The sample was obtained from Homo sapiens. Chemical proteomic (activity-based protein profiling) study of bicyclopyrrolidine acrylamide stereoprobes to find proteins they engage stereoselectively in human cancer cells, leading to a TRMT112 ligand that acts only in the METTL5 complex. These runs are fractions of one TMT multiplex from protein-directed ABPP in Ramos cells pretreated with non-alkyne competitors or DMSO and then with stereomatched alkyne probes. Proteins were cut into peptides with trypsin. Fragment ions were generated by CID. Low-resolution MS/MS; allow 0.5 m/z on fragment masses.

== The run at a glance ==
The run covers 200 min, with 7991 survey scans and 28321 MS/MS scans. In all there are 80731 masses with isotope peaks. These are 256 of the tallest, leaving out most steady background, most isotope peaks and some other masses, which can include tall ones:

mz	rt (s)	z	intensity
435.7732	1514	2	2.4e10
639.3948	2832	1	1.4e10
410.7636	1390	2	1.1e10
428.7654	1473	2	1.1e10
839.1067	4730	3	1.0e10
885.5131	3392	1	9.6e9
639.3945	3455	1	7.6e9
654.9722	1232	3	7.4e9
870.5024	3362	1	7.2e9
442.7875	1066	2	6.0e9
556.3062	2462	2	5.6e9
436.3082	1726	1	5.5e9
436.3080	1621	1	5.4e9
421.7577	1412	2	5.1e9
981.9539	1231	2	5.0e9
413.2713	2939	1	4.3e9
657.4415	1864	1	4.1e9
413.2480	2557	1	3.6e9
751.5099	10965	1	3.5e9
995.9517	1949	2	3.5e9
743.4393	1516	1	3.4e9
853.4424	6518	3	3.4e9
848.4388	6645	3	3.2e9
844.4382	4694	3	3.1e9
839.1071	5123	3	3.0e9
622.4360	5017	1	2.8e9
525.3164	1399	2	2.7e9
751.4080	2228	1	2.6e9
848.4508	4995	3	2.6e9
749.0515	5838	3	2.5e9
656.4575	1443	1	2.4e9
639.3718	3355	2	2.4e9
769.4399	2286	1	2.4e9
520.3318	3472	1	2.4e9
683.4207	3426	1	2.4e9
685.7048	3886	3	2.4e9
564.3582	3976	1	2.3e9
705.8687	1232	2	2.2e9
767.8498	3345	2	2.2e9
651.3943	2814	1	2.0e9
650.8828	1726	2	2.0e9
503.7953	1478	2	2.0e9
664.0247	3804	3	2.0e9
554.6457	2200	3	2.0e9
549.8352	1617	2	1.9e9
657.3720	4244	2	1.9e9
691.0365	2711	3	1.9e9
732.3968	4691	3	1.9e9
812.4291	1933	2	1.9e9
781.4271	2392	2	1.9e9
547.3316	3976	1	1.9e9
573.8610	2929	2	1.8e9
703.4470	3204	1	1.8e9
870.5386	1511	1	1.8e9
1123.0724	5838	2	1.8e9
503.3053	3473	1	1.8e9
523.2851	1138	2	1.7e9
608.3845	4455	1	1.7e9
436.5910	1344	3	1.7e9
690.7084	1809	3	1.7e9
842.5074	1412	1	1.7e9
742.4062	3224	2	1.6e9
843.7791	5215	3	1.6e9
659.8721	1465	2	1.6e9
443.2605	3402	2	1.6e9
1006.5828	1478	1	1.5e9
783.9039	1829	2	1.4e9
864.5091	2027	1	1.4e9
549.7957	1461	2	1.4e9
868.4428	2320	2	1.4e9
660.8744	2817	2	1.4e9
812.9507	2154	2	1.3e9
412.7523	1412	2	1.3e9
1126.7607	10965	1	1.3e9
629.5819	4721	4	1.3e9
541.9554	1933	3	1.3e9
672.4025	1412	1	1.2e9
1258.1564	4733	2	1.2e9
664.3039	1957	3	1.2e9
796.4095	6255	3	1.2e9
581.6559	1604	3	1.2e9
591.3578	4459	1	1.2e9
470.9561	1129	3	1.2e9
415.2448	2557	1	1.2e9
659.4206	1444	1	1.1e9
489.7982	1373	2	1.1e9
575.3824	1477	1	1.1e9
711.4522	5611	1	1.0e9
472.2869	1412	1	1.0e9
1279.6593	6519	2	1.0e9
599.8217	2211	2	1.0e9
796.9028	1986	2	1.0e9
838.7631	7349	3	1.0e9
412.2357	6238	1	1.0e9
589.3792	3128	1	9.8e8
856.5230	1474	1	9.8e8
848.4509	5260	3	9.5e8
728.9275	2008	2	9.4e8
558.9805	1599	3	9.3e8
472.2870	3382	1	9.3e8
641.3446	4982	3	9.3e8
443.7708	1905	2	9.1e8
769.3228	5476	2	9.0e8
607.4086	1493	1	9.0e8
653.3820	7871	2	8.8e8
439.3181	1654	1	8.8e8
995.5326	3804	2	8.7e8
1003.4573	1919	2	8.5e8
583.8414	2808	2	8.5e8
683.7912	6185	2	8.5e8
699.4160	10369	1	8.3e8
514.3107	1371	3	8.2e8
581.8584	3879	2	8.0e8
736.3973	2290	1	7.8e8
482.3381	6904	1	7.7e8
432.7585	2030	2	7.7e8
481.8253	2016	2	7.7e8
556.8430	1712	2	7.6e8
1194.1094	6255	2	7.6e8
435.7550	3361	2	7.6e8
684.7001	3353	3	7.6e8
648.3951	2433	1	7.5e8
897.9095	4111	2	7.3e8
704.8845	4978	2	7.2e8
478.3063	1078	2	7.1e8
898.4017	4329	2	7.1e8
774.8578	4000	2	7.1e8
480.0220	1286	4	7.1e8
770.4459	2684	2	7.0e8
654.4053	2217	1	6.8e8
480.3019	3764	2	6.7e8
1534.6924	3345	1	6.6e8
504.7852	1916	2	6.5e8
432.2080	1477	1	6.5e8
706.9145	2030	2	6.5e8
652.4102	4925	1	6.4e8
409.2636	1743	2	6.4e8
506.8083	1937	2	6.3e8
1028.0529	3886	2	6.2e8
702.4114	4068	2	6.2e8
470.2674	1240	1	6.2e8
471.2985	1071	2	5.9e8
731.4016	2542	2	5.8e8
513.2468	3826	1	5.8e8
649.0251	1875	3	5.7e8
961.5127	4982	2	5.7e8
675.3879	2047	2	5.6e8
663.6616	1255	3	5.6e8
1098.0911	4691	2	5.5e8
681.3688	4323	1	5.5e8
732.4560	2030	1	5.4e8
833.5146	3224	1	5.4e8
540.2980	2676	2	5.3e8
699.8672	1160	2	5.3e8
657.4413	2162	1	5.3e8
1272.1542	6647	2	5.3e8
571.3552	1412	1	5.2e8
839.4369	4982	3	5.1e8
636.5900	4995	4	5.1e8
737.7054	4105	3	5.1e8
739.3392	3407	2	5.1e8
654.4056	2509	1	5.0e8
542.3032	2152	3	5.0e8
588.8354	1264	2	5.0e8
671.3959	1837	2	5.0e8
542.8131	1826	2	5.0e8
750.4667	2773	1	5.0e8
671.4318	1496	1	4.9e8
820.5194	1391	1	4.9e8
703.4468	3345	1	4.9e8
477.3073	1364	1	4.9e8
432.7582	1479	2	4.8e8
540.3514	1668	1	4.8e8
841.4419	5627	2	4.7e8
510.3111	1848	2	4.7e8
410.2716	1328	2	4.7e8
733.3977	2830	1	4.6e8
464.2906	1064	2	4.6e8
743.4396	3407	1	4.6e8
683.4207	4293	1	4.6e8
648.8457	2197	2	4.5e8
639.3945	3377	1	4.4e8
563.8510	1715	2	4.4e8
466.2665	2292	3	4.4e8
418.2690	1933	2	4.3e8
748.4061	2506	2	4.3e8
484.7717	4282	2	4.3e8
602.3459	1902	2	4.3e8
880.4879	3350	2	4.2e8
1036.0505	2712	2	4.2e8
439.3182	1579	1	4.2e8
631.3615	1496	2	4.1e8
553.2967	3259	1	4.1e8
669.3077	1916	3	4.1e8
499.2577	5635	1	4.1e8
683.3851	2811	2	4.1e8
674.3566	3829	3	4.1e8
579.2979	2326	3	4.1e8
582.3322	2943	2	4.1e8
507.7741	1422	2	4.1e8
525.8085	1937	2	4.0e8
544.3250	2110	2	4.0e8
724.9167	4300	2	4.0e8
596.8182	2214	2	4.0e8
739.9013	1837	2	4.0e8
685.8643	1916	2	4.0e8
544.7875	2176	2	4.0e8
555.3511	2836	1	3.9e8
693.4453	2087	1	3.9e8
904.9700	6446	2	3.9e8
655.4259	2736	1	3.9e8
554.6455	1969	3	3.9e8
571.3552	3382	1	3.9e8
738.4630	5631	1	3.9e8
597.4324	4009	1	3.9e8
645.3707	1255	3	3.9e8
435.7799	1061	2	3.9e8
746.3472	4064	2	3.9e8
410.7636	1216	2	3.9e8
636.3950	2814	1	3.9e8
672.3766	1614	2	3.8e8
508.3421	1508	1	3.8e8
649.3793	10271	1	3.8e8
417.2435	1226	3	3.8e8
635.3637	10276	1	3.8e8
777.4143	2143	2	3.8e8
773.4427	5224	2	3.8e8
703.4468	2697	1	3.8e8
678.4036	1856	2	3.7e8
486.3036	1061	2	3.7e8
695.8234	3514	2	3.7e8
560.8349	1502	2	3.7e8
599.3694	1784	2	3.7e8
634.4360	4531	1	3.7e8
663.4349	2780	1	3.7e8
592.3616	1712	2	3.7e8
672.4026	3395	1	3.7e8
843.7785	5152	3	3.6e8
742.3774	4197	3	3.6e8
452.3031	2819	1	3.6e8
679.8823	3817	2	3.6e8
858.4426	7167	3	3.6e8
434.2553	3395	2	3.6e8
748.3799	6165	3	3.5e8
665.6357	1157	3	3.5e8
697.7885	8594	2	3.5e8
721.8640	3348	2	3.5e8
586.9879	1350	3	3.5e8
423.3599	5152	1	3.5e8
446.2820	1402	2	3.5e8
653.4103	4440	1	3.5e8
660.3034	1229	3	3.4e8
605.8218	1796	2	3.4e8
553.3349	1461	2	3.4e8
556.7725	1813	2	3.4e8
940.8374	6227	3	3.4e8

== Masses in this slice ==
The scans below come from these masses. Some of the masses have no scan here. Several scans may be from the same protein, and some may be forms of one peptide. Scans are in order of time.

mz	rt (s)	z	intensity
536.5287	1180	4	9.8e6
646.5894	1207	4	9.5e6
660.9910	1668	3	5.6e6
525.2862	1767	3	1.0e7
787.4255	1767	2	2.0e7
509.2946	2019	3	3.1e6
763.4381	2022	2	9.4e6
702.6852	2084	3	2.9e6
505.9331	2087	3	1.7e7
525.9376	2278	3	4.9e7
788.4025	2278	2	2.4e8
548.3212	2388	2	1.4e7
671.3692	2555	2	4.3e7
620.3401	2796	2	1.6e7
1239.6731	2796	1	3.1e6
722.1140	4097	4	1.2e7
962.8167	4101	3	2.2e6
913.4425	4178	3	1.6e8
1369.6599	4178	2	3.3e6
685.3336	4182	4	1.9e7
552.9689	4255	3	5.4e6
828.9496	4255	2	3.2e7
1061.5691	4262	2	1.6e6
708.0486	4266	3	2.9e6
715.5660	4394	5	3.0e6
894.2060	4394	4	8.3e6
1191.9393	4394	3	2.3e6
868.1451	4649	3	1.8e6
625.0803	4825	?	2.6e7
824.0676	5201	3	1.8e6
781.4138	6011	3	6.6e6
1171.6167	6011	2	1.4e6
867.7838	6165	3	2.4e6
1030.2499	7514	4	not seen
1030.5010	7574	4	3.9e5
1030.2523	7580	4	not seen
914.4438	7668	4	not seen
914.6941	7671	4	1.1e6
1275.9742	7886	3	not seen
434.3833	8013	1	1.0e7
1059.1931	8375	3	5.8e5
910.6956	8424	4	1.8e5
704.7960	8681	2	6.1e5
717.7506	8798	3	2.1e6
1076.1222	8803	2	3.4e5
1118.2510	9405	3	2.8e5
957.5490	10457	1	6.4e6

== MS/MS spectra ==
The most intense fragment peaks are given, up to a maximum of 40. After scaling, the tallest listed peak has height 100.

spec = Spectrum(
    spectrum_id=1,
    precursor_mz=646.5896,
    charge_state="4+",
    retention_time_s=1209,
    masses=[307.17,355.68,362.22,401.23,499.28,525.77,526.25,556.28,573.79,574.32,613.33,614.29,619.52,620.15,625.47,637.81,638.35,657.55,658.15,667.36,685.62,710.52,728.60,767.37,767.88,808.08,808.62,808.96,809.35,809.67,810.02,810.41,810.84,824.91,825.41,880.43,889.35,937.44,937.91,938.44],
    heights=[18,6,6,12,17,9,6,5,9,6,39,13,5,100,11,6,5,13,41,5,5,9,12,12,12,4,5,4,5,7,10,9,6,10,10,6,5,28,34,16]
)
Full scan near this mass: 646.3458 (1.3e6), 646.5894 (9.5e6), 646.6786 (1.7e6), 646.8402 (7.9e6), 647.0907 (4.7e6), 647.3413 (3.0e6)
Peptide matches:
1. (+304.21)-GHGGPPQDNSGEALK(+304.21)EPER [confident, 99%]
Source protein: Isoform 2 of DENN domain-containing protein 2D (DENND2D, Q9H6A0-2)
Interpreted peaks:
- y3, 401.23
- y8++, 638.35
- y11++, 767.88
- y12++, 824.91
- y14++, 937.91
- y14+++, 625.47
- b1, 362.22
- b2, 499.28
- b3, 556.28
- b4, 613.33
- b4++, 307.17
- b5++, 355.68
- b8++, 525.77
- b16+++, 728.60
- b9-H2O++ or y7++, 573.79
- y15+++ or y9-H2O++, 658.15
- b4 isotope, 614.29

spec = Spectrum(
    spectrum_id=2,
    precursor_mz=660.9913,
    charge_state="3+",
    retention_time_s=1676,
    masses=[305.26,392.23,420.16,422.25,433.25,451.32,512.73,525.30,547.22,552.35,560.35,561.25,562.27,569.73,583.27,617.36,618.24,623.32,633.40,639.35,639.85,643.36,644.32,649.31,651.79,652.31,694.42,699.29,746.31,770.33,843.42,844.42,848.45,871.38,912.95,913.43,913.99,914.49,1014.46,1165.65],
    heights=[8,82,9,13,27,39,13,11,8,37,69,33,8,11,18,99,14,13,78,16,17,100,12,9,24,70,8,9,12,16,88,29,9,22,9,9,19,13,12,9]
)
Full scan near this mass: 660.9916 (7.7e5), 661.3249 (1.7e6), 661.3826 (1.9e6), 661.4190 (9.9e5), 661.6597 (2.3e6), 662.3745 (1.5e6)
Peptide matches:
1. K(+304.21)FEEEGNPYYSSAR [leaning, 65%]
2. (+304.21)-KFEEEGNPYYSSAR [doubtful, 25%]
Source protein: Methylcrotonoyl-CoA carboxylase beta chain, mitochondrial (MCCC2, Q9HCC0)
Interpreted peaks (top candidate):
- y4, 420.16
- y5, 583.27
- y6, 746.31
- y7, 843.42
- y7++, 422.25
- y9, 1014.46
- b6++, 512.73
- b7++, 569.73
- a2, 552.35
- y7 isotope, 844.42

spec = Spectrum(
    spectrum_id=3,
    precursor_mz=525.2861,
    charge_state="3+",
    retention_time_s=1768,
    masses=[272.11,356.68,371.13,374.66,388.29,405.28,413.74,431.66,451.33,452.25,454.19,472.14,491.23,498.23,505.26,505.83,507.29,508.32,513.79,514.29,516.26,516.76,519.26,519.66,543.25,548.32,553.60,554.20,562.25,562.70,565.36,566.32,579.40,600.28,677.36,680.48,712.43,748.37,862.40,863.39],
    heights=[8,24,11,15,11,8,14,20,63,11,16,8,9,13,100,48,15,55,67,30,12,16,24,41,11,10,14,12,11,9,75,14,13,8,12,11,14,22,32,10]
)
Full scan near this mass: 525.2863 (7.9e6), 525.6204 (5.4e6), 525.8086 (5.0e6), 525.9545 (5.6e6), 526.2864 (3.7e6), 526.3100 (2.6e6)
Peptide matches:
1. (+304.21)-EENANFNK(+304.21) [confident, 99%]
Source protein: C-X-C chemokine receptor type 4 (CXCR4, P61073)
Interpreted peaks:
- y1, 451.33
- y2, 565.36
- y3, 712.43
- y3++, 356.68
- y4++, 413.74
- b3, 677.36
- b4, 748.37
- b4++, 374.66
- b5, 862.40
- b5++, 431.66
- b6++, 505.26
- y2-NH3, 548.32
- p-H2O+++, 519.66
- y1 isotope, 452.25
- y2 isotope, 566.32
- b5 isotope, 863.39

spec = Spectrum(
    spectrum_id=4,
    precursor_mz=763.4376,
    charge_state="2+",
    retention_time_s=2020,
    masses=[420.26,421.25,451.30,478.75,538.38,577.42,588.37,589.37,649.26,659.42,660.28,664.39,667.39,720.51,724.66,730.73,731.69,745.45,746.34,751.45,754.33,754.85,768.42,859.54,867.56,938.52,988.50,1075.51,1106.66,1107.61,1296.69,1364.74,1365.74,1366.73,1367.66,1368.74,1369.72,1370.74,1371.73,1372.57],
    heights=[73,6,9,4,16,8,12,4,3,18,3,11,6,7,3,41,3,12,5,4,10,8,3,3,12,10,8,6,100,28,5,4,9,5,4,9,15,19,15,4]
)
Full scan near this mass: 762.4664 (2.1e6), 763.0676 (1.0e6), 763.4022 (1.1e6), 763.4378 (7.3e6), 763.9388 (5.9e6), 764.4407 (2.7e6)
Peptide matches:
1. (+304.21)-DPAAVTESK(+304.21) [confident, 99%]
Source protein: Signal peptide peptidase (HM13, Q8TCT9)
Interpreted peaks:
- y1, 451.30
- y2, 538.38
- y3, 667.39
- y4, 768.42
- y5, 867.56
- y6, 938.52
- y8, 1106.66
- b1, 420.26
- b3, 588.37
- b4, 659.42
- b6, 859.54
- b7, 988.50
- b8, 1075.51
- y4-NH3, 751.45
- p-H2O++, 754.33
- b1 isotope, 421.25
- b3 isotope, 589.37
- b4 isotope, 660.28
- y8 isotope, 1107.61

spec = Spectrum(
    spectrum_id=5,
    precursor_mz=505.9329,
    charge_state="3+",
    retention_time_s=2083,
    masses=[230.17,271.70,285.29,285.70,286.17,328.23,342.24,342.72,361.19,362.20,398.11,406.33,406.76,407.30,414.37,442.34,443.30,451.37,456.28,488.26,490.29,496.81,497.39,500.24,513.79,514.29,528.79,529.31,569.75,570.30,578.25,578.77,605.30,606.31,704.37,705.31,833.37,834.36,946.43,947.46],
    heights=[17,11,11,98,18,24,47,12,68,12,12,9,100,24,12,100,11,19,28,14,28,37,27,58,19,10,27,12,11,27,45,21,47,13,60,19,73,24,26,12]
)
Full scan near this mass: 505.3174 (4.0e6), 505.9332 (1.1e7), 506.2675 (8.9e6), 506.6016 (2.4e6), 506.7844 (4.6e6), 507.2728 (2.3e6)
Peptide matches:
1. (+304.21)-HQLEVDEWR [confident, 99%]
Source protein: RUS family member 1 (RUSF1, Q96GQ5)
Interpreted peaks:
- y2, 361.19
- y3, 490.29
- y4, 605.30
- y5, 704.37
- y6, 833.37
- y7, 946.43
- b1, 442.34
- b2, 570.30
- b2++, 285.70
- b3++, 342.24
- b4++, 406.76
- b5++, 456.28
- b6++, 513.79
- b7++, 578.25
- y8-H2O++, 528.79
- a1, 414.37
- p-H2O+++, 500.24
- y2 isotope, 362.20
- b1 isotope, 443.30
- y4 isotope, 606.31
- y5 isotope, 705.31
- y6 isotope, 834.36
- y7 isotope, 947.46

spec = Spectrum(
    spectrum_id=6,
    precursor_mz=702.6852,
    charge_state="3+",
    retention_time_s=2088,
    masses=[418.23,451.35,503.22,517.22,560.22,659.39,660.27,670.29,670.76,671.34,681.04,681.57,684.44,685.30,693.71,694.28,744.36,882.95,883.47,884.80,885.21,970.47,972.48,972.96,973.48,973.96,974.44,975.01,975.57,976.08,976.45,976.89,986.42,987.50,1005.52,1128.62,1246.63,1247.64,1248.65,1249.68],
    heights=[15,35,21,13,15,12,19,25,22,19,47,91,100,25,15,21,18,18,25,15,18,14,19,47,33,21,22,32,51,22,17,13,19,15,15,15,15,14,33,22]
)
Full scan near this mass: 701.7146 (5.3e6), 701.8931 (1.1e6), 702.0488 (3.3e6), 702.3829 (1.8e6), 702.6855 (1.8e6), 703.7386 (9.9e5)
Peptide matches:
1. (+304.21)-ASSGGGGGGLMEEM(+15.99)NK(+304.21) [leaning, 80%]
2. (+304.21)-ASSGGGGGGLM(+15.99)EEMNK(+304.21) [doubtful, 5%]
Source protein: Ena/VASP-like protein (EVL, Q9UI08)
Interpreted peaks (top candidate):
- y1, 451.35
- y5, 970.47
- y10++, 693.71
- b8++, 418.23
- b10, 1005.52
- b10++, 503.22
- y10-H2O++, 684.44

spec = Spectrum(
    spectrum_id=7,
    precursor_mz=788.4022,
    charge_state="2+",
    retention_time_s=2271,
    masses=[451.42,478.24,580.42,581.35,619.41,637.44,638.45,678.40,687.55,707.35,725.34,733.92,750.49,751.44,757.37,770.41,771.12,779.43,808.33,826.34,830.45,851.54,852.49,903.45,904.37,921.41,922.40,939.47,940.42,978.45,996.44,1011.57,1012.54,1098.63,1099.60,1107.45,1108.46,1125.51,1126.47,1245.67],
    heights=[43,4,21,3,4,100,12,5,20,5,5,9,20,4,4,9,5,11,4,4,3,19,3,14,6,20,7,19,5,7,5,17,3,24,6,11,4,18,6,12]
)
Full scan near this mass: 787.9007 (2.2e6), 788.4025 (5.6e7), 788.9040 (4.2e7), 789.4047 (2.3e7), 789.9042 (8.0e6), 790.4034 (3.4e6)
Peptide matches:
1. TTQFSC(+57.02)TLGEK(+304.21) [confident, 99%]
Source protein: Fatty acid-binding protein 5 (FABP5, Q01469)
Interpreted peaks:
- y1, 451.42
- y2, 580.42
- y3, 637.44
- y4, 750.49
- y5, 851.54
- y6, 1011.57
- y7, 1098.63
- y8, 1245.67
- y9++, 687.55
- b4, 478.24
- b6, 725.34
- b7, 826.34
- b8, 939.47
- b9, 996.44
- b10, 1125.51
- y3-H2O, 619.41
- y9-H2O++, 678.40
- b6-H2O, 707.35
- b7-H2O, 808.33
- b8-H2O, 921.41
- b9-H2O, 978.45
- b10-H2O, 1107.45
- p-H2O++, 779.43
- y2 isotope, 581.35
- y3 isotope, 638.45
- y4 isotope, 751.44
- y5 isotope, 852.49
- b8 isotope, 940.42
- y6 isotope, 1012.54
- y7 isotope, 1099.60
- b10 isotope, 1126.47

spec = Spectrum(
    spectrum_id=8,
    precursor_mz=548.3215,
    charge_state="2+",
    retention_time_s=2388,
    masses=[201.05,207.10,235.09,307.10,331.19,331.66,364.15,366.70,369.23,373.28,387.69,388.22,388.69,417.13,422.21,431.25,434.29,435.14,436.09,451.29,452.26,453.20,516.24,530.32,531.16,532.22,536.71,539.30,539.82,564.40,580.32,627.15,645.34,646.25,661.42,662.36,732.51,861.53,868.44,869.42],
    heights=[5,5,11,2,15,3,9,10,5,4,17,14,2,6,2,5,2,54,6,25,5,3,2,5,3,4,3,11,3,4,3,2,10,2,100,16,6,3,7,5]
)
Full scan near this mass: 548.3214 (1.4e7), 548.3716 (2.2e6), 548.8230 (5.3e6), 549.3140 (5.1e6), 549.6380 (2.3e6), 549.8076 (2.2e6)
Peptide matches:
1. SFEAPIK(+304.21) [confident, 99%]
Source protein: Signal peptide peptidase (HM13, Q8TCT9)
Interpreted peaks:
- y1, 451.29
- y2, 564.40
- y3, 661.42
- y4, 732.51
- y4++, 366.70
- y5, 861.53
- y5++, 431.25
- b2, 235.09
- b3, 364.15
- b4, 435.14
- b5, 532.22
- b6, 645.34
- y1-NH3, 434.29
- b4-H2O, 417.13
- a2, 207.10
- p-H2O++, 539.30
- b4 isotope, 436.09
- y1 isotope, 452.26
- b6 isotope, 646.25
- y3 isotope, 662.36

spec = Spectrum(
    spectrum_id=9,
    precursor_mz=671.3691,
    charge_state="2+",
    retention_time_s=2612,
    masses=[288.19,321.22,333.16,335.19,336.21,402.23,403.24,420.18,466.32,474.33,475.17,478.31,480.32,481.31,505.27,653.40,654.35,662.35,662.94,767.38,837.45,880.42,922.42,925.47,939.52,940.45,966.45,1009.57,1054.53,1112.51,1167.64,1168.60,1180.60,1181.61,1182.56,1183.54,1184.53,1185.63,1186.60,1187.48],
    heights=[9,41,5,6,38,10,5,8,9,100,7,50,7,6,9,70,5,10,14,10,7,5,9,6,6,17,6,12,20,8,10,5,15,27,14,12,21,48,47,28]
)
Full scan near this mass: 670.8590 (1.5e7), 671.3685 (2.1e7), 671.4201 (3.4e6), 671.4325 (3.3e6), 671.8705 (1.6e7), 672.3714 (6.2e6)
Peptide matches:
1. (+304.21)-AEYVIESAR [confident, 98%]
Source protein: Transcription factor SPT20 homolog (SUPT20H, Q8NEM7)
Interpreted peaks:
- y3, 333.16
- y5++, 288.19
- y7, 837.45
- y8, 966.45
- b2, 505.27
- b4, 767.38
- b5, 880.42
- b6, 1009.57
- b8, 1167.64
- p-H2O++, 662.35
- b8 isotope, 1168.60

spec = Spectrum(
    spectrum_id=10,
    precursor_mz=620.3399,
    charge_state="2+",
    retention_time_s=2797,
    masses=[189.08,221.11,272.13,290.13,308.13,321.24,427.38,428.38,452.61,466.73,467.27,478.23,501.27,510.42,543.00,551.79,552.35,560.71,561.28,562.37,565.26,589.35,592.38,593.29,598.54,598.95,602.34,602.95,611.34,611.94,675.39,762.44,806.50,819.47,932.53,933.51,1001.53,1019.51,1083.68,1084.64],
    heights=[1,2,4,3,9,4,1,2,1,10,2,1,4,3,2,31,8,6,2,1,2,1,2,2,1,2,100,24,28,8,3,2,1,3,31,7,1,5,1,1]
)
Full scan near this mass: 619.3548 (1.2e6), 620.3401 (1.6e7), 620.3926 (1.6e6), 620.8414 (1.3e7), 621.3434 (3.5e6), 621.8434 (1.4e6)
Peptide matches:
1. (+304.21)-QELSGISTT [confident, 99%]
Source protein: Ena/VASP-like protein (EVL, Q9UI08)
Interpreted peaks:
- y2, 221.11
- y3, 308.13
- b3, 675.39
- b4, 762.44
- b5, 819.47
- b6, 932.53
- b7, 1019.51
- y3-H2O, 290.13
- b7-H2O, 1001.53
- p-H2O++, 611.34
- b6 isotope, 933.51

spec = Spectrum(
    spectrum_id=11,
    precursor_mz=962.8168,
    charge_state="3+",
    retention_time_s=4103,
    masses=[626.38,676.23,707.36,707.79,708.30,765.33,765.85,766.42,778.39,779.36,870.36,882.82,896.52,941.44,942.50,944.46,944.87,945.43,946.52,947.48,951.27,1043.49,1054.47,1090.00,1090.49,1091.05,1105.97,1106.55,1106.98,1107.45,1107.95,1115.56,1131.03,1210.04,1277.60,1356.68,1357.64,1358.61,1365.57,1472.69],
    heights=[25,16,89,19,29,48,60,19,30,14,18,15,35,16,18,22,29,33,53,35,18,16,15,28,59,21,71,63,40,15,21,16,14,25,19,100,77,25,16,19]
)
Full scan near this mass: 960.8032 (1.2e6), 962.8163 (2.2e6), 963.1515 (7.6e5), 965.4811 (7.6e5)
Peptide matches:
1. (+304.21)-SISDAPAPAYHDPLYLEDQVSHR with an M+1 precursor [fairly confident, 90%]
Source protein: Receptor expression-enhancing protein 4 (REEP4, Q9H6H4)
Interpreted peaks:
- y5, 626.38
- y7, 870.36
- y11, 1356.68
- y18++, 1054.47
- y19++, 1090.49
- b4, 707.36
- b5, 778.39
- b7, 946.52
- b8, 1043.49
- b10, 1277.60
- b11++, 707.79
- b12++, 765.85
- b18++, 1131.03
- b5 isotope, 779.36
- b7 isotope, 947.48
- y11 isotope, 1357.64

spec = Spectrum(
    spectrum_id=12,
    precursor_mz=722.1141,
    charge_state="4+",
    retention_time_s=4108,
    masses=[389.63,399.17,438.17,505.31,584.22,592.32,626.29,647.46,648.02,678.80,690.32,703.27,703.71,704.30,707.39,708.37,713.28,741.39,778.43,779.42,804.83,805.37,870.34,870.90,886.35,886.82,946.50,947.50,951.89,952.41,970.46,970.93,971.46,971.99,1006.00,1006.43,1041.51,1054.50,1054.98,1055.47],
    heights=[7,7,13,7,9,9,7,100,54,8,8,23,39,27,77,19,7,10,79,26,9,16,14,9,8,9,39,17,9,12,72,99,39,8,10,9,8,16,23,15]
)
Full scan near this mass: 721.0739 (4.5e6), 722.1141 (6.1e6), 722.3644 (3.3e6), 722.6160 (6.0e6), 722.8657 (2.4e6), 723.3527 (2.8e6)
Peptide matches:
1. (+304.21)-SISDAPAPAYHDPLYLEDQVSHR [confident, 99%]
Source protein: Receptor expression-enhancing protein 4 (REEP4, Q9H6H4)
Interpreted peaks:
- y3, 399.17
- y5, 626.29
- y6, 741.39
- y7, 870.34
- y11++, 678.80
- y14++, 886.82
- y16++, 970.93
- y16+++, 647.46
- y17++, 1006.00
- y18++, 1054.98
- y18+++, 703.71
- b2, 505.31
- b3, 592.32
- b4, 707.39
- b5, 778.43
- b5++, 389.63
- b7, 946.50
- b14++, 870.90
- b15++, 952.41
- y13++ or b13-H2O++, 804.83
- b4 isotope, 708.37
- b5 isotope, 779.42
- b7 isotope, 947.50

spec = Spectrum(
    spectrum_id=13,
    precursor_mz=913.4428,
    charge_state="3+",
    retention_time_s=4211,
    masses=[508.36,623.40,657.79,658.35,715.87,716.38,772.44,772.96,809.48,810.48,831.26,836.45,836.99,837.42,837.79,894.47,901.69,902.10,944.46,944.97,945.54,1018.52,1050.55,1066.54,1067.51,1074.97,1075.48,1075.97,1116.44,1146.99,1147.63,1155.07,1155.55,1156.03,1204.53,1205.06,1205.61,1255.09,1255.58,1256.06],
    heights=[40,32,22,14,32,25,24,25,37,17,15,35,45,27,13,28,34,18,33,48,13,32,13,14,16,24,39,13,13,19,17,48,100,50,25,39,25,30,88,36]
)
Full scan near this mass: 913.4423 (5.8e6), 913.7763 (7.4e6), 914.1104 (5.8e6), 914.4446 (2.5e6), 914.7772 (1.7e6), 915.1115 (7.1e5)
Peptide matches:
1. TQTVC(+57.02)NFTDGALVQHQEWDGK(+304.21) [confident, 99%]
Source protein: Fatty acid-binding protein 5 (FABP5, Q01469) (or a close relative)
Interpreted peaks:
- y2, 508.36
- y3, 623.40
- y4, 809.48
- y6, 1066.54
- y9++, 715.87
- y10++, 772.44
- y12++, 836.45
- y14++, 944.97
- y16++, 1075.48
- y17++, 1155.55
- y18++, 1205.06
- y19++, 1255.58
- b9, 1067.51
- b19++, 1116.44
- y4 isotope, 810.48

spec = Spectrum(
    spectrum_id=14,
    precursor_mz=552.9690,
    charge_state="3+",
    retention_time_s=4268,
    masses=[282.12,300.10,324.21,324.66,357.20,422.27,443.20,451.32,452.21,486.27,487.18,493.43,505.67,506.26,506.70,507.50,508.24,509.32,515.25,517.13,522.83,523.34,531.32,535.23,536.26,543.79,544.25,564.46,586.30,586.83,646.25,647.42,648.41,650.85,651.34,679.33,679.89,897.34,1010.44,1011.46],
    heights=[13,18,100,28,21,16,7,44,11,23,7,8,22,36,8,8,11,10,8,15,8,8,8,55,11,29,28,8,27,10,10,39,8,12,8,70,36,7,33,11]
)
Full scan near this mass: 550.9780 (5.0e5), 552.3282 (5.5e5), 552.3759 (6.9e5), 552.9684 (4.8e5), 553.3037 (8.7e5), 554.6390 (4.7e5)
Peptide matches:
1. (+42.01)-ASVGEC(+57.02)PAPVPVK(+304.21) [confident, 99%]
Source protein: ATP synthase F(0) complex subunit f, mitochondrial (ATP5MF, P56134)
Interpreted peaks:
- y1, 451.32
- y3, 647.42
- y3++, 324.66
- y5++, 422.27
- y8++, 586.30
- y9++, 650.85
- y10++, 679.33
- b3, 300.10
- b4, 357.20
- b5, 486.27
- b6, 646.25
- b10, 1010.44
- b10++, 505.67
- b3-H2O, 282.12
- y1 isotope, 452.21
- b5 isotope, 487.18
- y3 isotope, 648.41
- b10 isotope, 1011.46

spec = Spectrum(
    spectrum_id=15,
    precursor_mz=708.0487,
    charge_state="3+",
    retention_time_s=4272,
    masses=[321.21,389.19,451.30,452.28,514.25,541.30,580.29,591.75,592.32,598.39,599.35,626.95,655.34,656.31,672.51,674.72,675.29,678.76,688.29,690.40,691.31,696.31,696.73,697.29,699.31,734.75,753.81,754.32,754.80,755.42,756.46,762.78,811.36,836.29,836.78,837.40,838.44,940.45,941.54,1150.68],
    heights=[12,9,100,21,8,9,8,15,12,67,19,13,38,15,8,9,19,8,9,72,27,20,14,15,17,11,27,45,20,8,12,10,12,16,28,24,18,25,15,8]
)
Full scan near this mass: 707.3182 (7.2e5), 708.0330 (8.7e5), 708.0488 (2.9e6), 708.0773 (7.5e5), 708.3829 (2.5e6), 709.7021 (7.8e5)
Peptide matches:
1. IIQGQGVDEPLSETGFK(+304.21) [confident, 99%]
Source protein: Fructose-2,6-bisphosphatase TIGAR (TIGAR, Q9NQ88)
Interpreted peaks:
- y1, 451.30
- y2, 598.39
- y3, 655.34
- y4, 756.46
- y8++, 591.75
- b7, 696.31
- b8, 811.36
- b9, 940.45
- b11, 1150.68
- b15++, 762.78
- b16++, 836.29
- b15-H2O++, 753.81
- b6-NH3 or y2-H2O, 580.29
- y1 isotope, 452.28
- y2 isotope, 599.35
- b9 isotope, 941.54

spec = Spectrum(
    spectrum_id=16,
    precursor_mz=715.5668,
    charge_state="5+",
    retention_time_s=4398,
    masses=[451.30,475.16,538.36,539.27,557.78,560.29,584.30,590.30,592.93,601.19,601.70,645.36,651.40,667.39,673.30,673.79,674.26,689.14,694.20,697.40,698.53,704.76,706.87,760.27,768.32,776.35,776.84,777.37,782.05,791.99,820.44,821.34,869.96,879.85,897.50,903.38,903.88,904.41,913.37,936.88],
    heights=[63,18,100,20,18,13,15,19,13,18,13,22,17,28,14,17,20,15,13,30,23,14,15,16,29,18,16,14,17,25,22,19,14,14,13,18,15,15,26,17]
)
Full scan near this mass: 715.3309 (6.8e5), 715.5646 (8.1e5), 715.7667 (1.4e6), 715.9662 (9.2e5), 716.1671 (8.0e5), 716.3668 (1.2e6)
Relative to scan 4, the neutral mass is about 2047.94 Da heavier. The peaks in common include scan 4's y1, y2, y3 and y4.
Peptide matches:
1. (+304.21)-GEVTEM(+15.99)FSYEESNPK(+304.21)DPAAVTESK(+304.21) [fairly confident, 90%]
Source protein: Signal peptide peptidase (HM13, Q8TCT9)
Interpreted peaks:
- y1, 451.30
- y2, 538.36
- y3, 667.39
- y4, 768.32
- b3, 590.30
- b5, 820.44
- y2 isotope, 539.27

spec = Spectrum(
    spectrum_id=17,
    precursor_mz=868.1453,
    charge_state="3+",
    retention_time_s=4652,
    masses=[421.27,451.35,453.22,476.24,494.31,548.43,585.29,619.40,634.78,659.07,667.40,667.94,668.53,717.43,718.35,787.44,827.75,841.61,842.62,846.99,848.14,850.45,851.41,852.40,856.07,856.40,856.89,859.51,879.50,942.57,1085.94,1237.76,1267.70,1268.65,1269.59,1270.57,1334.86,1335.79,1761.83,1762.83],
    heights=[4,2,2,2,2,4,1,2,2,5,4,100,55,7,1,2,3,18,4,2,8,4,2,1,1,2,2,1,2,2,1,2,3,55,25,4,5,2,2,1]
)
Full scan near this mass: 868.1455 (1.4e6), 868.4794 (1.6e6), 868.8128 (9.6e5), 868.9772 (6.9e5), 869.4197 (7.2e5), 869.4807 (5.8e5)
Peptide matches:
1. (+304.21)-EGPEPPEEVPPPTTPPVPK(+304.21) [fairly confident, 90%]
Source protein: Protein PRRC2A (PRRC2A, P48634)
Interpreted peaks:
- y1, 451.35
- y2, 548.43
- y5, 841.61
- y5++, 421.27
- y6, 942.57
- y9, 1237.76
- y9++, 619.40
- y10, 1334.86
- y10++, 667.94
- b4, 717.43
- b9, 1268.65
- b9++, 634.78
- y10-H2O++, 659.07
- b4 isotope, 718.35
- y5 isotope, 842.62
- b9 isotope, 1269.59
- y10 isotope, 1335.79

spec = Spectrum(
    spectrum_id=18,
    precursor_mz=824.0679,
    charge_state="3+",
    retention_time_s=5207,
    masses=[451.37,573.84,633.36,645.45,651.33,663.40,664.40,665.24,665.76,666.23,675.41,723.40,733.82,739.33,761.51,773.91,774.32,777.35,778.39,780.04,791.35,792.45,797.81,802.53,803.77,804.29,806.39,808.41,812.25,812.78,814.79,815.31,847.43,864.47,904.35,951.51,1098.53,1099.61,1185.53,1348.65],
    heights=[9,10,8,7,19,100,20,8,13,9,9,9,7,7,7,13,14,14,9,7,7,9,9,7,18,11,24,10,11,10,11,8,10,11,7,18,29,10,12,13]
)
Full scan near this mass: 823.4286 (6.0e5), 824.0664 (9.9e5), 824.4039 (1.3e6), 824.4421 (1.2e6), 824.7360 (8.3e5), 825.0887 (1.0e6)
Peptide matches:
1. (+304.21)-GEVTEMFSYEESNPK(+304.21)D [fairly confident, 90%]
Source protein: Signal peptide peptidase (HM13, Q8TCT9)
Interpreted peaks:
- y3, 663.40
- y4, 777.35
- y5, 864.47
- b6, 951.51
- b7, 1098.53
- b8, 1185.53
- b9, 1348.65
- b10++, 739.33
- b11++, 803.77
- b13++, 904.35
- y3-H2O, 645.45
- b5-H2O, 802.53
- a5, 792.45
- b12++ or y5-NH3, 847.43
- y3 isotope, 664.40
- y4 isotope, 778.39
- b7 isotope, 1099.61

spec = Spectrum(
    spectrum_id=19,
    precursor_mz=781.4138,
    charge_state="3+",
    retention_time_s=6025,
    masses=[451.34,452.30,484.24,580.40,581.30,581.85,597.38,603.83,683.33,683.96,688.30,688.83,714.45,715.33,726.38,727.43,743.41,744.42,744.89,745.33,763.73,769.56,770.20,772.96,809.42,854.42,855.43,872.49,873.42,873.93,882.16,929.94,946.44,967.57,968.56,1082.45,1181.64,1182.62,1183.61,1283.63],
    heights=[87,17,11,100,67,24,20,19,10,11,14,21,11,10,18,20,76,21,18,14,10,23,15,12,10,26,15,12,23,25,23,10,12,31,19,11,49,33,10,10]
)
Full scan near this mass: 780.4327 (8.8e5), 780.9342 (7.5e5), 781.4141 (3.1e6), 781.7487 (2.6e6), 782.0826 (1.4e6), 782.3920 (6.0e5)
Peptide matches:
1. IQEIIEQLDVTTSEYEK(+304.21) [confident, 99%]
Source protein: 60 kDa heat shock protein, mitochondrial (HSPD1, P10809)
Interpreted peaks:
- y1, 451.34
- y2, 580.40
- y3, 743.41
- y4, 872.49
- y9++, 688.83
- y10++, 744.89
- y11++, 809.42
- y12++, 873.93
- y13++, 929.94
- b4, 484.24
- b5, 597.38
- b6, 726.38
- b8, 967.57
- b9, 1082.45
- b10, 1181.64
- b15++, 882.16
- b16++, 946.44
- b12-H2O++, 683.33
- b7 or y4-H2O, 854.42
- y1 isotope, 452.30
- y3 isotope, 744.42
- b8 isotope, 968.56
- b10 isotope, 1182.62

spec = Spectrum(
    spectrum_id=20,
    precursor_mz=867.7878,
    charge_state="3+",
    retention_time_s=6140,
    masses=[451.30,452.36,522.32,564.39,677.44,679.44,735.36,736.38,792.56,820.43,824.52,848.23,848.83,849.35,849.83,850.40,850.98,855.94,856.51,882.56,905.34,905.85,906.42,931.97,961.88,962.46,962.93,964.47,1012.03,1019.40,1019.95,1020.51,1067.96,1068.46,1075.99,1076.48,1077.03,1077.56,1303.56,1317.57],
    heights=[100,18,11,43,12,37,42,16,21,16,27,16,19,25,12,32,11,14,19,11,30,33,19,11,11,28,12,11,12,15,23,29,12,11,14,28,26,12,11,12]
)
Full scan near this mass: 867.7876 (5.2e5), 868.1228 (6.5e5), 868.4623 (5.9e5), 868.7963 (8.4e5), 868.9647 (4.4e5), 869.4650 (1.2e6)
Peptide matches: unknown

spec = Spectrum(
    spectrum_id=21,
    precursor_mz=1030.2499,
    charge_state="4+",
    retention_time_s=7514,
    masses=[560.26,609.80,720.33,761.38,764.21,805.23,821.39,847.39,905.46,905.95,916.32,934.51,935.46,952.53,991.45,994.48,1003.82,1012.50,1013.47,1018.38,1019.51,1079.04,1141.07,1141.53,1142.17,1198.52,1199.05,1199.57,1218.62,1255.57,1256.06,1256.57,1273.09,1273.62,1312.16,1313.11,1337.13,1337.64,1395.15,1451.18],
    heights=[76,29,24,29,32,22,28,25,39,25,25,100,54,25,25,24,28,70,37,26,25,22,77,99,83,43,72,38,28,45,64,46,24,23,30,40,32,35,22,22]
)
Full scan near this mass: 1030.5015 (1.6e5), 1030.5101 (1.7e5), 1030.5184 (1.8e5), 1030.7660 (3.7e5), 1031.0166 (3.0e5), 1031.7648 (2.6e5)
Peptide matches:
1. (+304.21)-GNDETIGFEDILNDPSQSEVMGEPHLM(+15.99)VEYK(+304.21) [tentative, 60%]
2. (+304.21)-GNDETIGFEDILNDPSQSEVM(+15.99)GEPHLMVEYK(+304.21) [doubtful, 30%]
Source protein: Proteasome maturation protein (POMP, Q9Y244)
Interpreted peaks (top candidate):
- y17++, 1141.53
- y17+++, 761.38
- y18++, 1199.05
- y19++, 1256.06
- y20++, 1312.16
- y23+++, 994.48
- b4, 720.33
- b5, 821.39
- b6, 934.51
- b7, 991.45
- b6 isotope, 935.46

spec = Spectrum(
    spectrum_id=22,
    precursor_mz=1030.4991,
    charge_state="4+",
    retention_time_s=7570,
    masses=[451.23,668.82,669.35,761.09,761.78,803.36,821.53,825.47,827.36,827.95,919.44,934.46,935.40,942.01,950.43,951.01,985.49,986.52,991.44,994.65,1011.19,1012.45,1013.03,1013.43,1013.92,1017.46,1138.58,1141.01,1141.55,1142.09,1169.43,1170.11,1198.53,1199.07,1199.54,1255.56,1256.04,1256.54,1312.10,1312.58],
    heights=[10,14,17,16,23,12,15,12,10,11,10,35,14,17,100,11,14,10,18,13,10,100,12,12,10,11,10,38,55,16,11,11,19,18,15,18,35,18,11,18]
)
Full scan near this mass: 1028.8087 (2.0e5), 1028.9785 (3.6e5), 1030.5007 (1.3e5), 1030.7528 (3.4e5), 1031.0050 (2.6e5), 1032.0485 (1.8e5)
Peptide matches:
1. (+304.21)-GNDETIGFEDILNDPSQSEVMGEPHLM(+15.99)VEYK(+304.21) with an M+1 precursor [tentative, 55%]
2. (+304.21)-GNDETIGFEDILNDPSQ(+0.98)SEVMGEPHLM(+15.99)VEYK(+304.21) [doubtful, 5%]
Source protein: Proteasome maturation protein (POMP, Q9Y244), if the peptide is right
Interpreted peaks (top candidate):
- y1, 451.23
- y8++, 668.82
- y11++, 827.36
- y17++, 1141.55
- y18++, 1198.53
- y19++, 1256.04
- y20++, 1312.58
- b5, 821.53
- b6, 934.46
- b7, 991.44
- b8, 1138.58
- y4-NH3, 825.47
- b5-H2O, 803.36
- b6 isotope, 935.40

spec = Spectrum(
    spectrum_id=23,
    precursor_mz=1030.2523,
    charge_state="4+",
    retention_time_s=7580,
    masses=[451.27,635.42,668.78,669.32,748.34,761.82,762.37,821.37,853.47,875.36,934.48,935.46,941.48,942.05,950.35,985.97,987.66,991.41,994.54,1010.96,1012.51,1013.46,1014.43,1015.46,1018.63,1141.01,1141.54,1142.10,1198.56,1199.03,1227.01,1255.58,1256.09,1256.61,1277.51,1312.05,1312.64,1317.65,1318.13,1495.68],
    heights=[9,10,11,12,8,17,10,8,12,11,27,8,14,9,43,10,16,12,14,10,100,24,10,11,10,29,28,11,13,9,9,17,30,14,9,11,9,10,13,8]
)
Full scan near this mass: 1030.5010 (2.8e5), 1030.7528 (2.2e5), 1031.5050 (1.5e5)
Peptide matches:
1. (+304.21)-GNDETIGFEDILNDPSQSEVMGEPHLM(+15.99)VEYK(+304.21) [fairly confident, 85%]
Source protein: Proteasome maturation protein (POMP, Q9Y244)
Interpreted peaks:
- y1, 451.27
- y13++, 941.48
- y17++, 1141.01
- y18++, 1198.56
- y19++, 1256.09
- y20++, 1312.05
- y20+++, 875.36
- y23+++, 994.54
- b5, 821.37
- b6, 934.48
- b7, 991.41
- b11, 1495.68
- b22-H2O++, 1318.13
- b6 isotope, 935.46

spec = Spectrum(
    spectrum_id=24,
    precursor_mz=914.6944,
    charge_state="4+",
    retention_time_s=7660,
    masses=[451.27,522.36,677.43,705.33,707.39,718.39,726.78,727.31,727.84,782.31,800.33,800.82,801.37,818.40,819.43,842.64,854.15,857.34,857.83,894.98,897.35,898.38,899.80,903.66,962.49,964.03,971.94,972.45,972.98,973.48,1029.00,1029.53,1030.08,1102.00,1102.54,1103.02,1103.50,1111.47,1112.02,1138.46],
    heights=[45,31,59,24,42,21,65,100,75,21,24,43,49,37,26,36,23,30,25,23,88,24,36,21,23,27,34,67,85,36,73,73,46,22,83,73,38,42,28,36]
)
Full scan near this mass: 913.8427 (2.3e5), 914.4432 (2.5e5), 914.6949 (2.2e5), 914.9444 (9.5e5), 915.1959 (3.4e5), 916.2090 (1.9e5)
Peptide matches:
1. (+304.21)-AAEELDM(+15.99)ENEFLLPPVFGEEYEEQPRPR with an M+1 precursor [tentative, 55%]
Source protein: Zinc finger MYM-type protein 2 (ZMYM2, Q9UBW7), if the peptide is right
Interpreted peaks:
- y6, 782.31
- y16++, 972.45
- y17++, 1029.00
- y18++, 1102.54
- b4, 705.33
- b5, 818.40
- y14-H2O++, 857.83
- b5-H2O or b11++, 800.33

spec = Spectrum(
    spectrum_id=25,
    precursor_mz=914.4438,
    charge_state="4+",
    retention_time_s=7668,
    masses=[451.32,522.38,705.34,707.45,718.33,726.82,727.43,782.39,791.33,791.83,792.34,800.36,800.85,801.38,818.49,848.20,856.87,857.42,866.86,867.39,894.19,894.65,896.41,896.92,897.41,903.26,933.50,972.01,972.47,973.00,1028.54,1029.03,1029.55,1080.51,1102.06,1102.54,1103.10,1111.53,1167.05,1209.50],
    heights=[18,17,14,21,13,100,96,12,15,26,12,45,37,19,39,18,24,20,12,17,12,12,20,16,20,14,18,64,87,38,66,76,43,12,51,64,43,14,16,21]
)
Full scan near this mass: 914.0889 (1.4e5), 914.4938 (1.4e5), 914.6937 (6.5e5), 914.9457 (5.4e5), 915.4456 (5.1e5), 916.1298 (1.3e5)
Peptide matches:
1. (+304.21)-AAEELDM(+15.99)ENEFLLPPVFGEEYEEQPRPR [fairly confident, 90%]
Source protein: Zinc finger MYM-type protein 2 (ZMYM2, Q9UBW7)
Interpreted peaks:
- y6, 782.39
- y14++, 867.39
- y16++, 972.47
- y17++, 1028.54
- y18++, 1102.54
- y19++, 1167.05
- b4, 705.34
- b5, 818.49
- b6, 933.50
- b7, 1080.51
- b8, 1209.50
- b5-H2O or b11++, 800.36

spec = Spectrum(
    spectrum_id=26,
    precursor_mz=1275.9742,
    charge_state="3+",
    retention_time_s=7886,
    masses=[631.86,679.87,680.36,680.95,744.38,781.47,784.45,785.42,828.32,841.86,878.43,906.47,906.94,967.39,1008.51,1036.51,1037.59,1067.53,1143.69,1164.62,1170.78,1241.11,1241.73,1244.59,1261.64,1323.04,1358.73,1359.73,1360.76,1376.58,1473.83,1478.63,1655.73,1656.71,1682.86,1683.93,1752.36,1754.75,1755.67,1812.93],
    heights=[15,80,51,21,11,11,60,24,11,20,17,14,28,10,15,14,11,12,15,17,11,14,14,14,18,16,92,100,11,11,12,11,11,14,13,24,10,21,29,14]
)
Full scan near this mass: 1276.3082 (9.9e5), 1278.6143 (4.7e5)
Peptide matches:
1. (+304.21)-FQNSSVEDDDDVVFIEPVQPPPPSVPVVADQR [fairly confident, 90%]
Source protein: Zinc finger MYM-type protein 2 (ZMYM2, Q9UBW7)
Interpreted peaks:
- y7, 784.45
- y10, 1067.53
- y11, 1164.62
- y12, 1261.64
- y13, 1358.73
- y13++, 679.87
- y14++, 744.38
- y16, 1682.86
- y16++, 841.86
- y17++, 906.94
- y19++, 1036.51
- b4, 781.47
- b6, 967.39
- b12, 1655.73
- b12++, 828.32
- b13, 1754.75
- b18++, 1170.78
- y12-NH3, 1244.59
- y23-H2O++, 1241.73
- y7 isotope, 785.42
- b12 isotope, 1656.71
- b13 isotope, 1755.67

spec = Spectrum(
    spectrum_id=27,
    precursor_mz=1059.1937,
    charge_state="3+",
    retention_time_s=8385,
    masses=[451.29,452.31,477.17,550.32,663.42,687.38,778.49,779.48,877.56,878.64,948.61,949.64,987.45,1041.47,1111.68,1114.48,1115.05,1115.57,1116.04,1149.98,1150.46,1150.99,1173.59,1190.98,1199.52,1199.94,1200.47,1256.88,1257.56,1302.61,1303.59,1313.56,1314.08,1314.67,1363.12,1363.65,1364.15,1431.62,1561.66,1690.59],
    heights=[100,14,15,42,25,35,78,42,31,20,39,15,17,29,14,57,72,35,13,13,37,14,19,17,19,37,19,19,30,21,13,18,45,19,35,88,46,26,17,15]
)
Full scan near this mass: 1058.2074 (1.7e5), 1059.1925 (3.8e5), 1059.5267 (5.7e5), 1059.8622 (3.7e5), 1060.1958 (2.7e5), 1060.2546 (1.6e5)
Peptide matches:
1. (+304.21)-GDPIGDQWEEEEGGFNYAVDLVK(+304.21) [confident, 99%]
Source protein: Methylenetetrahydrofolate reductase (NADPH) (MTHFR, P42898)
Interpreted peaks:
- y1, 451.29
- y2, 550.32
- y3, 663.42
- y4, 778.49
- y5, 877.56
- y6, 948.61
- y7, 1111.68
- b2, 477.17
- b4, 687.38
- b7, 987.45
- b8, 1173.59
- b9, 1302.61
- b10, 1431.62
- b17++, 1114.48
- b18++, 1150.46
- b19++, 1199.94
- b20++, 1256.88
- b21++, 1314.08
- b22++, 1363.12
- b19-H2O++ or b19-NH3++, 1190.98
- y1 isotope, 452.31
- y4 isotope, 779.48
- y5 isotope, 878.64
- y6 isotope, 949.64
- b9 isotope, 1303.59

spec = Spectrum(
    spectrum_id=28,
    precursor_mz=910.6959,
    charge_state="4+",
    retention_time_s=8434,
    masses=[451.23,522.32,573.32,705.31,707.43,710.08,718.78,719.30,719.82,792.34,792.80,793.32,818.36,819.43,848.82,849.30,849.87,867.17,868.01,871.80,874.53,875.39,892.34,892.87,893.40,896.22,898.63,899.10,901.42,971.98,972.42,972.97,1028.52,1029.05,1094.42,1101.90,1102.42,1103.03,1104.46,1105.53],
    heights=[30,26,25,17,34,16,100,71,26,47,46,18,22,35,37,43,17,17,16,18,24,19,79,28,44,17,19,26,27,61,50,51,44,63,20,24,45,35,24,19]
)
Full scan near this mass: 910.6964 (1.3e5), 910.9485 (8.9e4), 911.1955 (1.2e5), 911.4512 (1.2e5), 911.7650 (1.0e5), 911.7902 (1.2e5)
Peptide matches:
1. (+304.21)-AAEELDMENEFLLPPVFGEEYEEQPRPR with an M+1 precursor [tentative, 60%]
Source protein: Zinc finger MYM-type protein 2 (ZMYM2, Q9UBW7), if the peptide is right
Interpreted peaks:
- y14++, 867.17
- y16++, 971.98
- y17++, 1028.52
- y18++, 1102.42
- b4, 705.31
- b5, 818.36

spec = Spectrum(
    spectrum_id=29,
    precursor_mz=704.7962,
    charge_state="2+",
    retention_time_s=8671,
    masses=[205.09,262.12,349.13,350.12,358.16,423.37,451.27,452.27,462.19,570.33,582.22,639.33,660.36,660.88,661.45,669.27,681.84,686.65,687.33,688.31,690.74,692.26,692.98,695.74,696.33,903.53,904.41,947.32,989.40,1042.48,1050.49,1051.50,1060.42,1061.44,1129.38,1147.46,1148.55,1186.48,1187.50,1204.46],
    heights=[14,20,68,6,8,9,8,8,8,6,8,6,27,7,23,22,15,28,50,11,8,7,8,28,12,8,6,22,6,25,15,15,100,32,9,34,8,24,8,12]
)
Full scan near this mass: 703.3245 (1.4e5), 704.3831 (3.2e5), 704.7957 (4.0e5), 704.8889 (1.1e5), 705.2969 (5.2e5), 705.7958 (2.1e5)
Peptide matches: unidentified

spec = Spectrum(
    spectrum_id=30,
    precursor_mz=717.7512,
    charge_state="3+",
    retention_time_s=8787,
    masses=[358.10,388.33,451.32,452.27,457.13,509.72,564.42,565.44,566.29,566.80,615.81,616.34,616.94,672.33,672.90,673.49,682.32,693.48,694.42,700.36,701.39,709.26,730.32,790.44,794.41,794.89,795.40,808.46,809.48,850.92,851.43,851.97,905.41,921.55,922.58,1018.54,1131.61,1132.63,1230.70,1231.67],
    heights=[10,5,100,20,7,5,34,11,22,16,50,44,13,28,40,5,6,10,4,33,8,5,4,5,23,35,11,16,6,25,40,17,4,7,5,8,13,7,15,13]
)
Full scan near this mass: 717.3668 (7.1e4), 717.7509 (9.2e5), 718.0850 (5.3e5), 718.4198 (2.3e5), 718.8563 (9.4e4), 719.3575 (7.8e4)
Peptide matches:
1. (+304.21)-QLDEDLLVLDELK(+304.21) [confident, 99%]
Source protein: Zinc finger MYM-type protein 2 (ZMYM2, Q9UBW7)
Interpreted peaks:
- y1, 451.32
- y2, 564.42
- y3, 693.48
- y4, 808.46
- y5, 921.55
- b5, 905.41
- b6, 1018.54
- b6++, 509.72
- b7, 1131.61
- b7++, 566.29
- b8, 1230.70
- b8++, 615.81
- b11++, 794.89
- b12++, 851.43
- b9++ or y9-H2O++, 672.33
- y1 isotope, 452.27
- y2 isotope, 565.44
- y3 isotope, 694.42
- y4 isotope, 809.48
- y5 isotope, 922.58
- b7 isotope, 1132.63
- b8 isotope, 1231.67

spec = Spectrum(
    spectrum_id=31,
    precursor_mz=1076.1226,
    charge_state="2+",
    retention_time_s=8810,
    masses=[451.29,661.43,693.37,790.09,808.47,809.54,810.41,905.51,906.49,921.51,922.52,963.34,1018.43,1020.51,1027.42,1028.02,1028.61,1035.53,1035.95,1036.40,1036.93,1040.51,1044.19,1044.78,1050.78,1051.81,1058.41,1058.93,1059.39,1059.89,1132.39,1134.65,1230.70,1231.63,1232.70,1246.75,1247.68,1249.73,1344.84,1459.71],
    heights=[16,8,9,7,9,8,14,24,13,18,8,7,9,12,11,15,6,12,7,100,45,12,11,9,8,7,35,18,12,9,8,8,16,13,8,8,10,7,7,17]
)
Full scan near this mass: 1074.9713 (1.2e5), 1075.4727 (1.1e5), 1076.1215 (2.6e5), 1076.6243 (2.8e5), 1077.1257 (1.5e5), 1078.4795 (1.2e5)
Same neutral mass as scan 30, in a different charge state and at about the same time. Shared peaks include scan 30's b5, b6, b8, y1, y3, y4 and y5.
Peptide matches:
1. (+304.21)-QLDEDLLVLDELK(+304.21) [confident, 99%]
Source protein: Zinc finger MYM-type protein 2 (ZMYM2, Q9UBW7)
Interpreted peaks:
- y1, 451.29
- y3, 693.37
- y4, 808.47
- y5, 921.51
- y6, 1020.51
- y8, 1246.75
- b3, 661.43
- b5, 905.51
- b6, 1018.43
- b8, 1230.70
- y9-NH3, 1344.84
- b5 isotope, 906.49
- y5 isotope, 922.52
- b8 isotope, 1231.63

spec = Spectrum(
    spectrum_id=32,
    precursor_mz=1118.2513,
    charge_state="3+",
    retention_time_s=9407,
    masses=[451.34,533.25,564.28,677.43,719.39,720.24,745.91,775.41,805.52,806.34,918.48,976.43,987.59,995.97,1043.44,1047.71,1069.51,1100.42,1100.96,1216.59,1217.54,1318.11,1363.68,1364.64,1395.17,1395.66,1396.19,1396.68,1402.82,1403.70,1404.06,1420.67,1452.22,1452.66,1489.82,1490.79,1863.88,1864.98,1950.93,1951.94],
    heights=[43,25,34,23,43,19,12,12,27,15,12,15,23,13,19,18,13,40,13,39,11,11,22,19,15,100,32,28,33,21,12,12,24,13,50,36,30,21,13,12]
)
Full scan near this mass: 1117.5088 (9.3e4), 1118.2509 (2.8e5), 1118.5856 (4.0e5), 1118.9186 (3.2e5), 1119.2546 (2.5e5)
Peptide matches:
1. (+304.21)-EVWPEGDVFGSQDISPEEEIQLLK(+304.21) [confident, 99%]
Source protein: Protein timeless homolog (TIMELESS, Q9UNS1)
Interpreted peaks:
- y1, 451.34
- y2, 564.28
- y3, 677.43
- y4, 805.52
- y5, 918.48
- y6, 1047.71
- y9, 1402.82
- y10, 1489.82
- y15++, 995.97
- y16++, 1069.51
- y21++, 1318.11
- b2, 533.25
- b3, 719.39
- b8, 1216.59
- b9, 1363.68
- b10, 1420.67
- b14, 1863.88
- b15, 1950.93
- b15++, 976.43
- b22++, 1395.66
- b3 isotope, 720.24
- y4 isotope, 806.34
- b8 isotope, 1217.54
- b9 isotope, 1364.64
- y9 isotope, 1403.70
- y10 isotope, 1490.79
- b14 isotope, 1864.98
- b15 isotope, 1951.94

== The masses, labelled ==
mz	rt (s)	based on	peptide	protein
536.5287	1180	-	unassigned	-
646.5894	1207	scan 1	(+304.21)-GHGGPPQDNSGEALK(+304.21)EPER	DENND2D
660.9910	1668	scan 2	K(+304.21)FEEEGNPYYSSAR (site uncertain)	MCCC2
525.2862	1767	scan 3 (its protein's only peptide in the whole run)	(+304.21)-EENANFNK(+304.21)	CXCR4 (rests on one peptide)
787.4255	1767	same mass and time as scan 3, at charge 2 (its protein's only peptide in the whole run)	(+304.21)-EENANFNK(+304.21)	CXCR4 (rests on one peptide)
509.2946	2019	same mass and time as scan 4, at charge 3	(+304.21)-DPAAVTESK(+304.21)	HM13
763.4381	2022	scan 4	(+304.21)-DPAAVTESK(+304.21)	HM13
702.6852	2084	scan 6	(+304.21)-ASSGGGGGGLMEEM(+15.99)NK(+304.21) (site uncertain)	EVL
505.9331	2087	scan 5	(+304.21)-HQLEVDEWR	RUSF1
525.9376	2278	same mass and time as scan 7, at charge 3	TTQFSC(+57.02)TLGEK(+304.21)	FABP5
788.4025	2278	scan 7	TTQFSC(+57.02)TLGEK(+304.21)	FABP5
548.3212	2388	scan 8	SFEAPIK(+304.21)	HM13
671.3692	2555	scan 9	(+304.21)-AEYVIESAR	SUPT20H
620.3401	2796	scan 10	(+304.21)-QELSGISTT	EVL
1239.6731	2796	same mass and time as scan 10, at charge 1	(+304.21)-QELSGISTT	EVL
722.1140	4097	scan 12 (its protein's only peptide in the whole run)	(+304.21)-SISDAPAPAYHDPLYLEDQVSHR	REEP4 (rests on one peptide)
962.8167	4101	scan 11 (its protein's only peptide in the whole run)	(+304.21)-SISDAPAPAYHDPLYLEDQVSHR with an M+1 precursor	REEP4 (rests on one peptide)
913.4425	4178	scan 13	TQTVC(+57.02)NFTDGALVQHQEWDGK(+304.21)	FABP5 (or a close relative)
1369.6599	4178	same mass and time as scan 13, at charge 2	TQTVC(+57.02)NFTDGALVQHQEWDGK(+304.21)	FABP5 (or a close relative)
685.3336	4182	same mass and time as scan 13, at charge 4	TQTVC(+57.02)NFTDGALVQHQEWDGK(+304.21)	FABP5 (or a close relative)
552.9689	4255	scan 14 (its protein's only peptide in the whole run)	(+42.01)-ASVGEC(+57.02)PAPVPVK(+304.21)	ATP5MF (rests on one peptide)
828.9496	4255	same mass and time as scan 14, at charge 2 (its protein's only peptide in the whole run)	(+42.01)-ASVGEC(+57.02)PAPVPVK(+304.21)	ATP5MF (rests on one peptide)
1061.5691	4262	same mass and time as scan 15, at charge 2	IIQGQGVDEPLSETGFK(+304.21)	TIGAR
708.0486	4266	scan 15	IIQGQGVDEPLSETGFK(+304.21)	TIGAR
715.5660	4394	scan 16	(+304.21)-GEVTEM(+15.99)FSYEESNPK(+304.21)DPAAVTESK(+304.21)	HM13
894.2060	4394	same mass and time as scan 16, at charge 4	(+304.21)-GEVTEM(+15.99)FSYEESNPK(+304.21)DPAAVTESK(+304.21)	HM13
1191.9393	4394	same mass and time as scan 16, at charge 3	(+304.21)-GEVTEM(+15.99)FSYEESNPK(+304.21)DPAAVTESK(+304.21)	HM13
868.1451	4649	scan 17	(+304.21)-EGPEPPEEVPPPTTPPVPK(+304.21)	PRRC2A
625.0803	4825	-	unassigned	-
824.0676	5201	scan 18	(+304.21)-GEVTEMFSYEESNPK(+304.21)D	HM13
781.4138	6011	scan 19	IQEIIEQLDVTTSEYEK(+304.21)	HSPD1
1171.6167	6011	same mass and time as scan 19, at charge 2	IQEIIEQLDVTTSEYEK(+304.21)	HSPD1
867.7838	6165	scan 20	unassigned	-
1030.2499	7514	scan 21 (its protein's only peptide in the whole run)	(+304.21)-GNDETIGFEDILNDPSQSEVMGEPHLM(+15.99)VEYK(+304.21) (site uncertain)	POMP (rests on one peptide)
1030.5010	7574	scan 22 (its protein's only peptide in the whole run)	(+304.21)-GNDETIGFEDILNDPSQSEVMGEPHLM(+15.99)VEYK(+304.21) with an M+1 precursor (uncertain)	POMP, if the peptide is right (rests on one peptide)
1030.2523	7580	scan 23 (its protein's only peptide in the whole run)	(+304.21)-GNDETIGFEDILNDPSQSEVMGEPHLM(+15.99)VEYK(+304.21)	POMP (rests on one peptide)
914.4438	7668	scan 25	(+304.21)-AAEELDM(+15.99)ENEFLLPPVFGEEYEEQPRPR	ZMYM2
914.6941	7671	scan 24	(+304.21)-AAEELDM(+15.99)ENEFLLPPVFGEEYEEQPRPR with an M+1 precursor (uncertain)	ZMYM2, if the peptide is right
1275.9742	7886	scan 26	(+304.21)-FQNSSVEDDDDVVFIEPVQPPPPSVPVVADQR	ZMYM2
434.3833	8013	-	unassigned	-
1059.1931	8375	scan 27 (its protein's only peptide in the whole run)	(+304.21)-GDPIGDQWEEEEGGFNYAVDLVK(+304.21)	MTHFR (rests on one peptide)
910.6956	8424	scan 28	(+304.21)-AAEELDMENEFLLPPVFGEEYEEQPRPR with an M+1 precursor (uncertain)	ZMYM2, if the peptide is right
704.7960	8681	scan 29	unassigned	-
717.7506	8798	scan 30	(+304.21)-QLDEDLLVLDELK(+304.21)	ZMYM2
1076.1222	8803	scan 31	(+304.21)-QLDEDLLVLDELK(+304.21)	ZMYM2
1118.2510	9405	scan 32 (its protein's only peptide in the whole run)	(+304.21)-EVWPEGDVFGSQDISPEEEIQLLK(+304.21)	TIMELESS (rests on one peptide)
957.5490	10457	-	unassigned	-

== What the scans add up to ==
- Scans 4, 8, 16 and 18: 4 peptides of Signal peptide peptidase (HM13, Q8TCT9). These scans cover residues 235-241 and 338-361 of its 377 residues.
- Scans 6 and 10: 2 peptides of Ena/VASP-like protein (EVL, Q9UI08). These scans cover residues 258-273 and 408-416 of its 416 residues.
- Scans 7 and 13: 2 peptides of Fatty acid-binding protein 5 (FABP5, Q01469). These scans cover residues 62-72 and 83-103 of its 135 residues. 1 of the peptides could also come from a close relative.
- Scans 25, 26, 30 and 31: 3 peptides of Zinc finger MYM-type protein 2 (ZMYM2, Q9UBW7). These scans cover residues 49-80, 1013-1040 and 1087-1099 of its 1377 residues. Scans 24 and 28 may belong here too.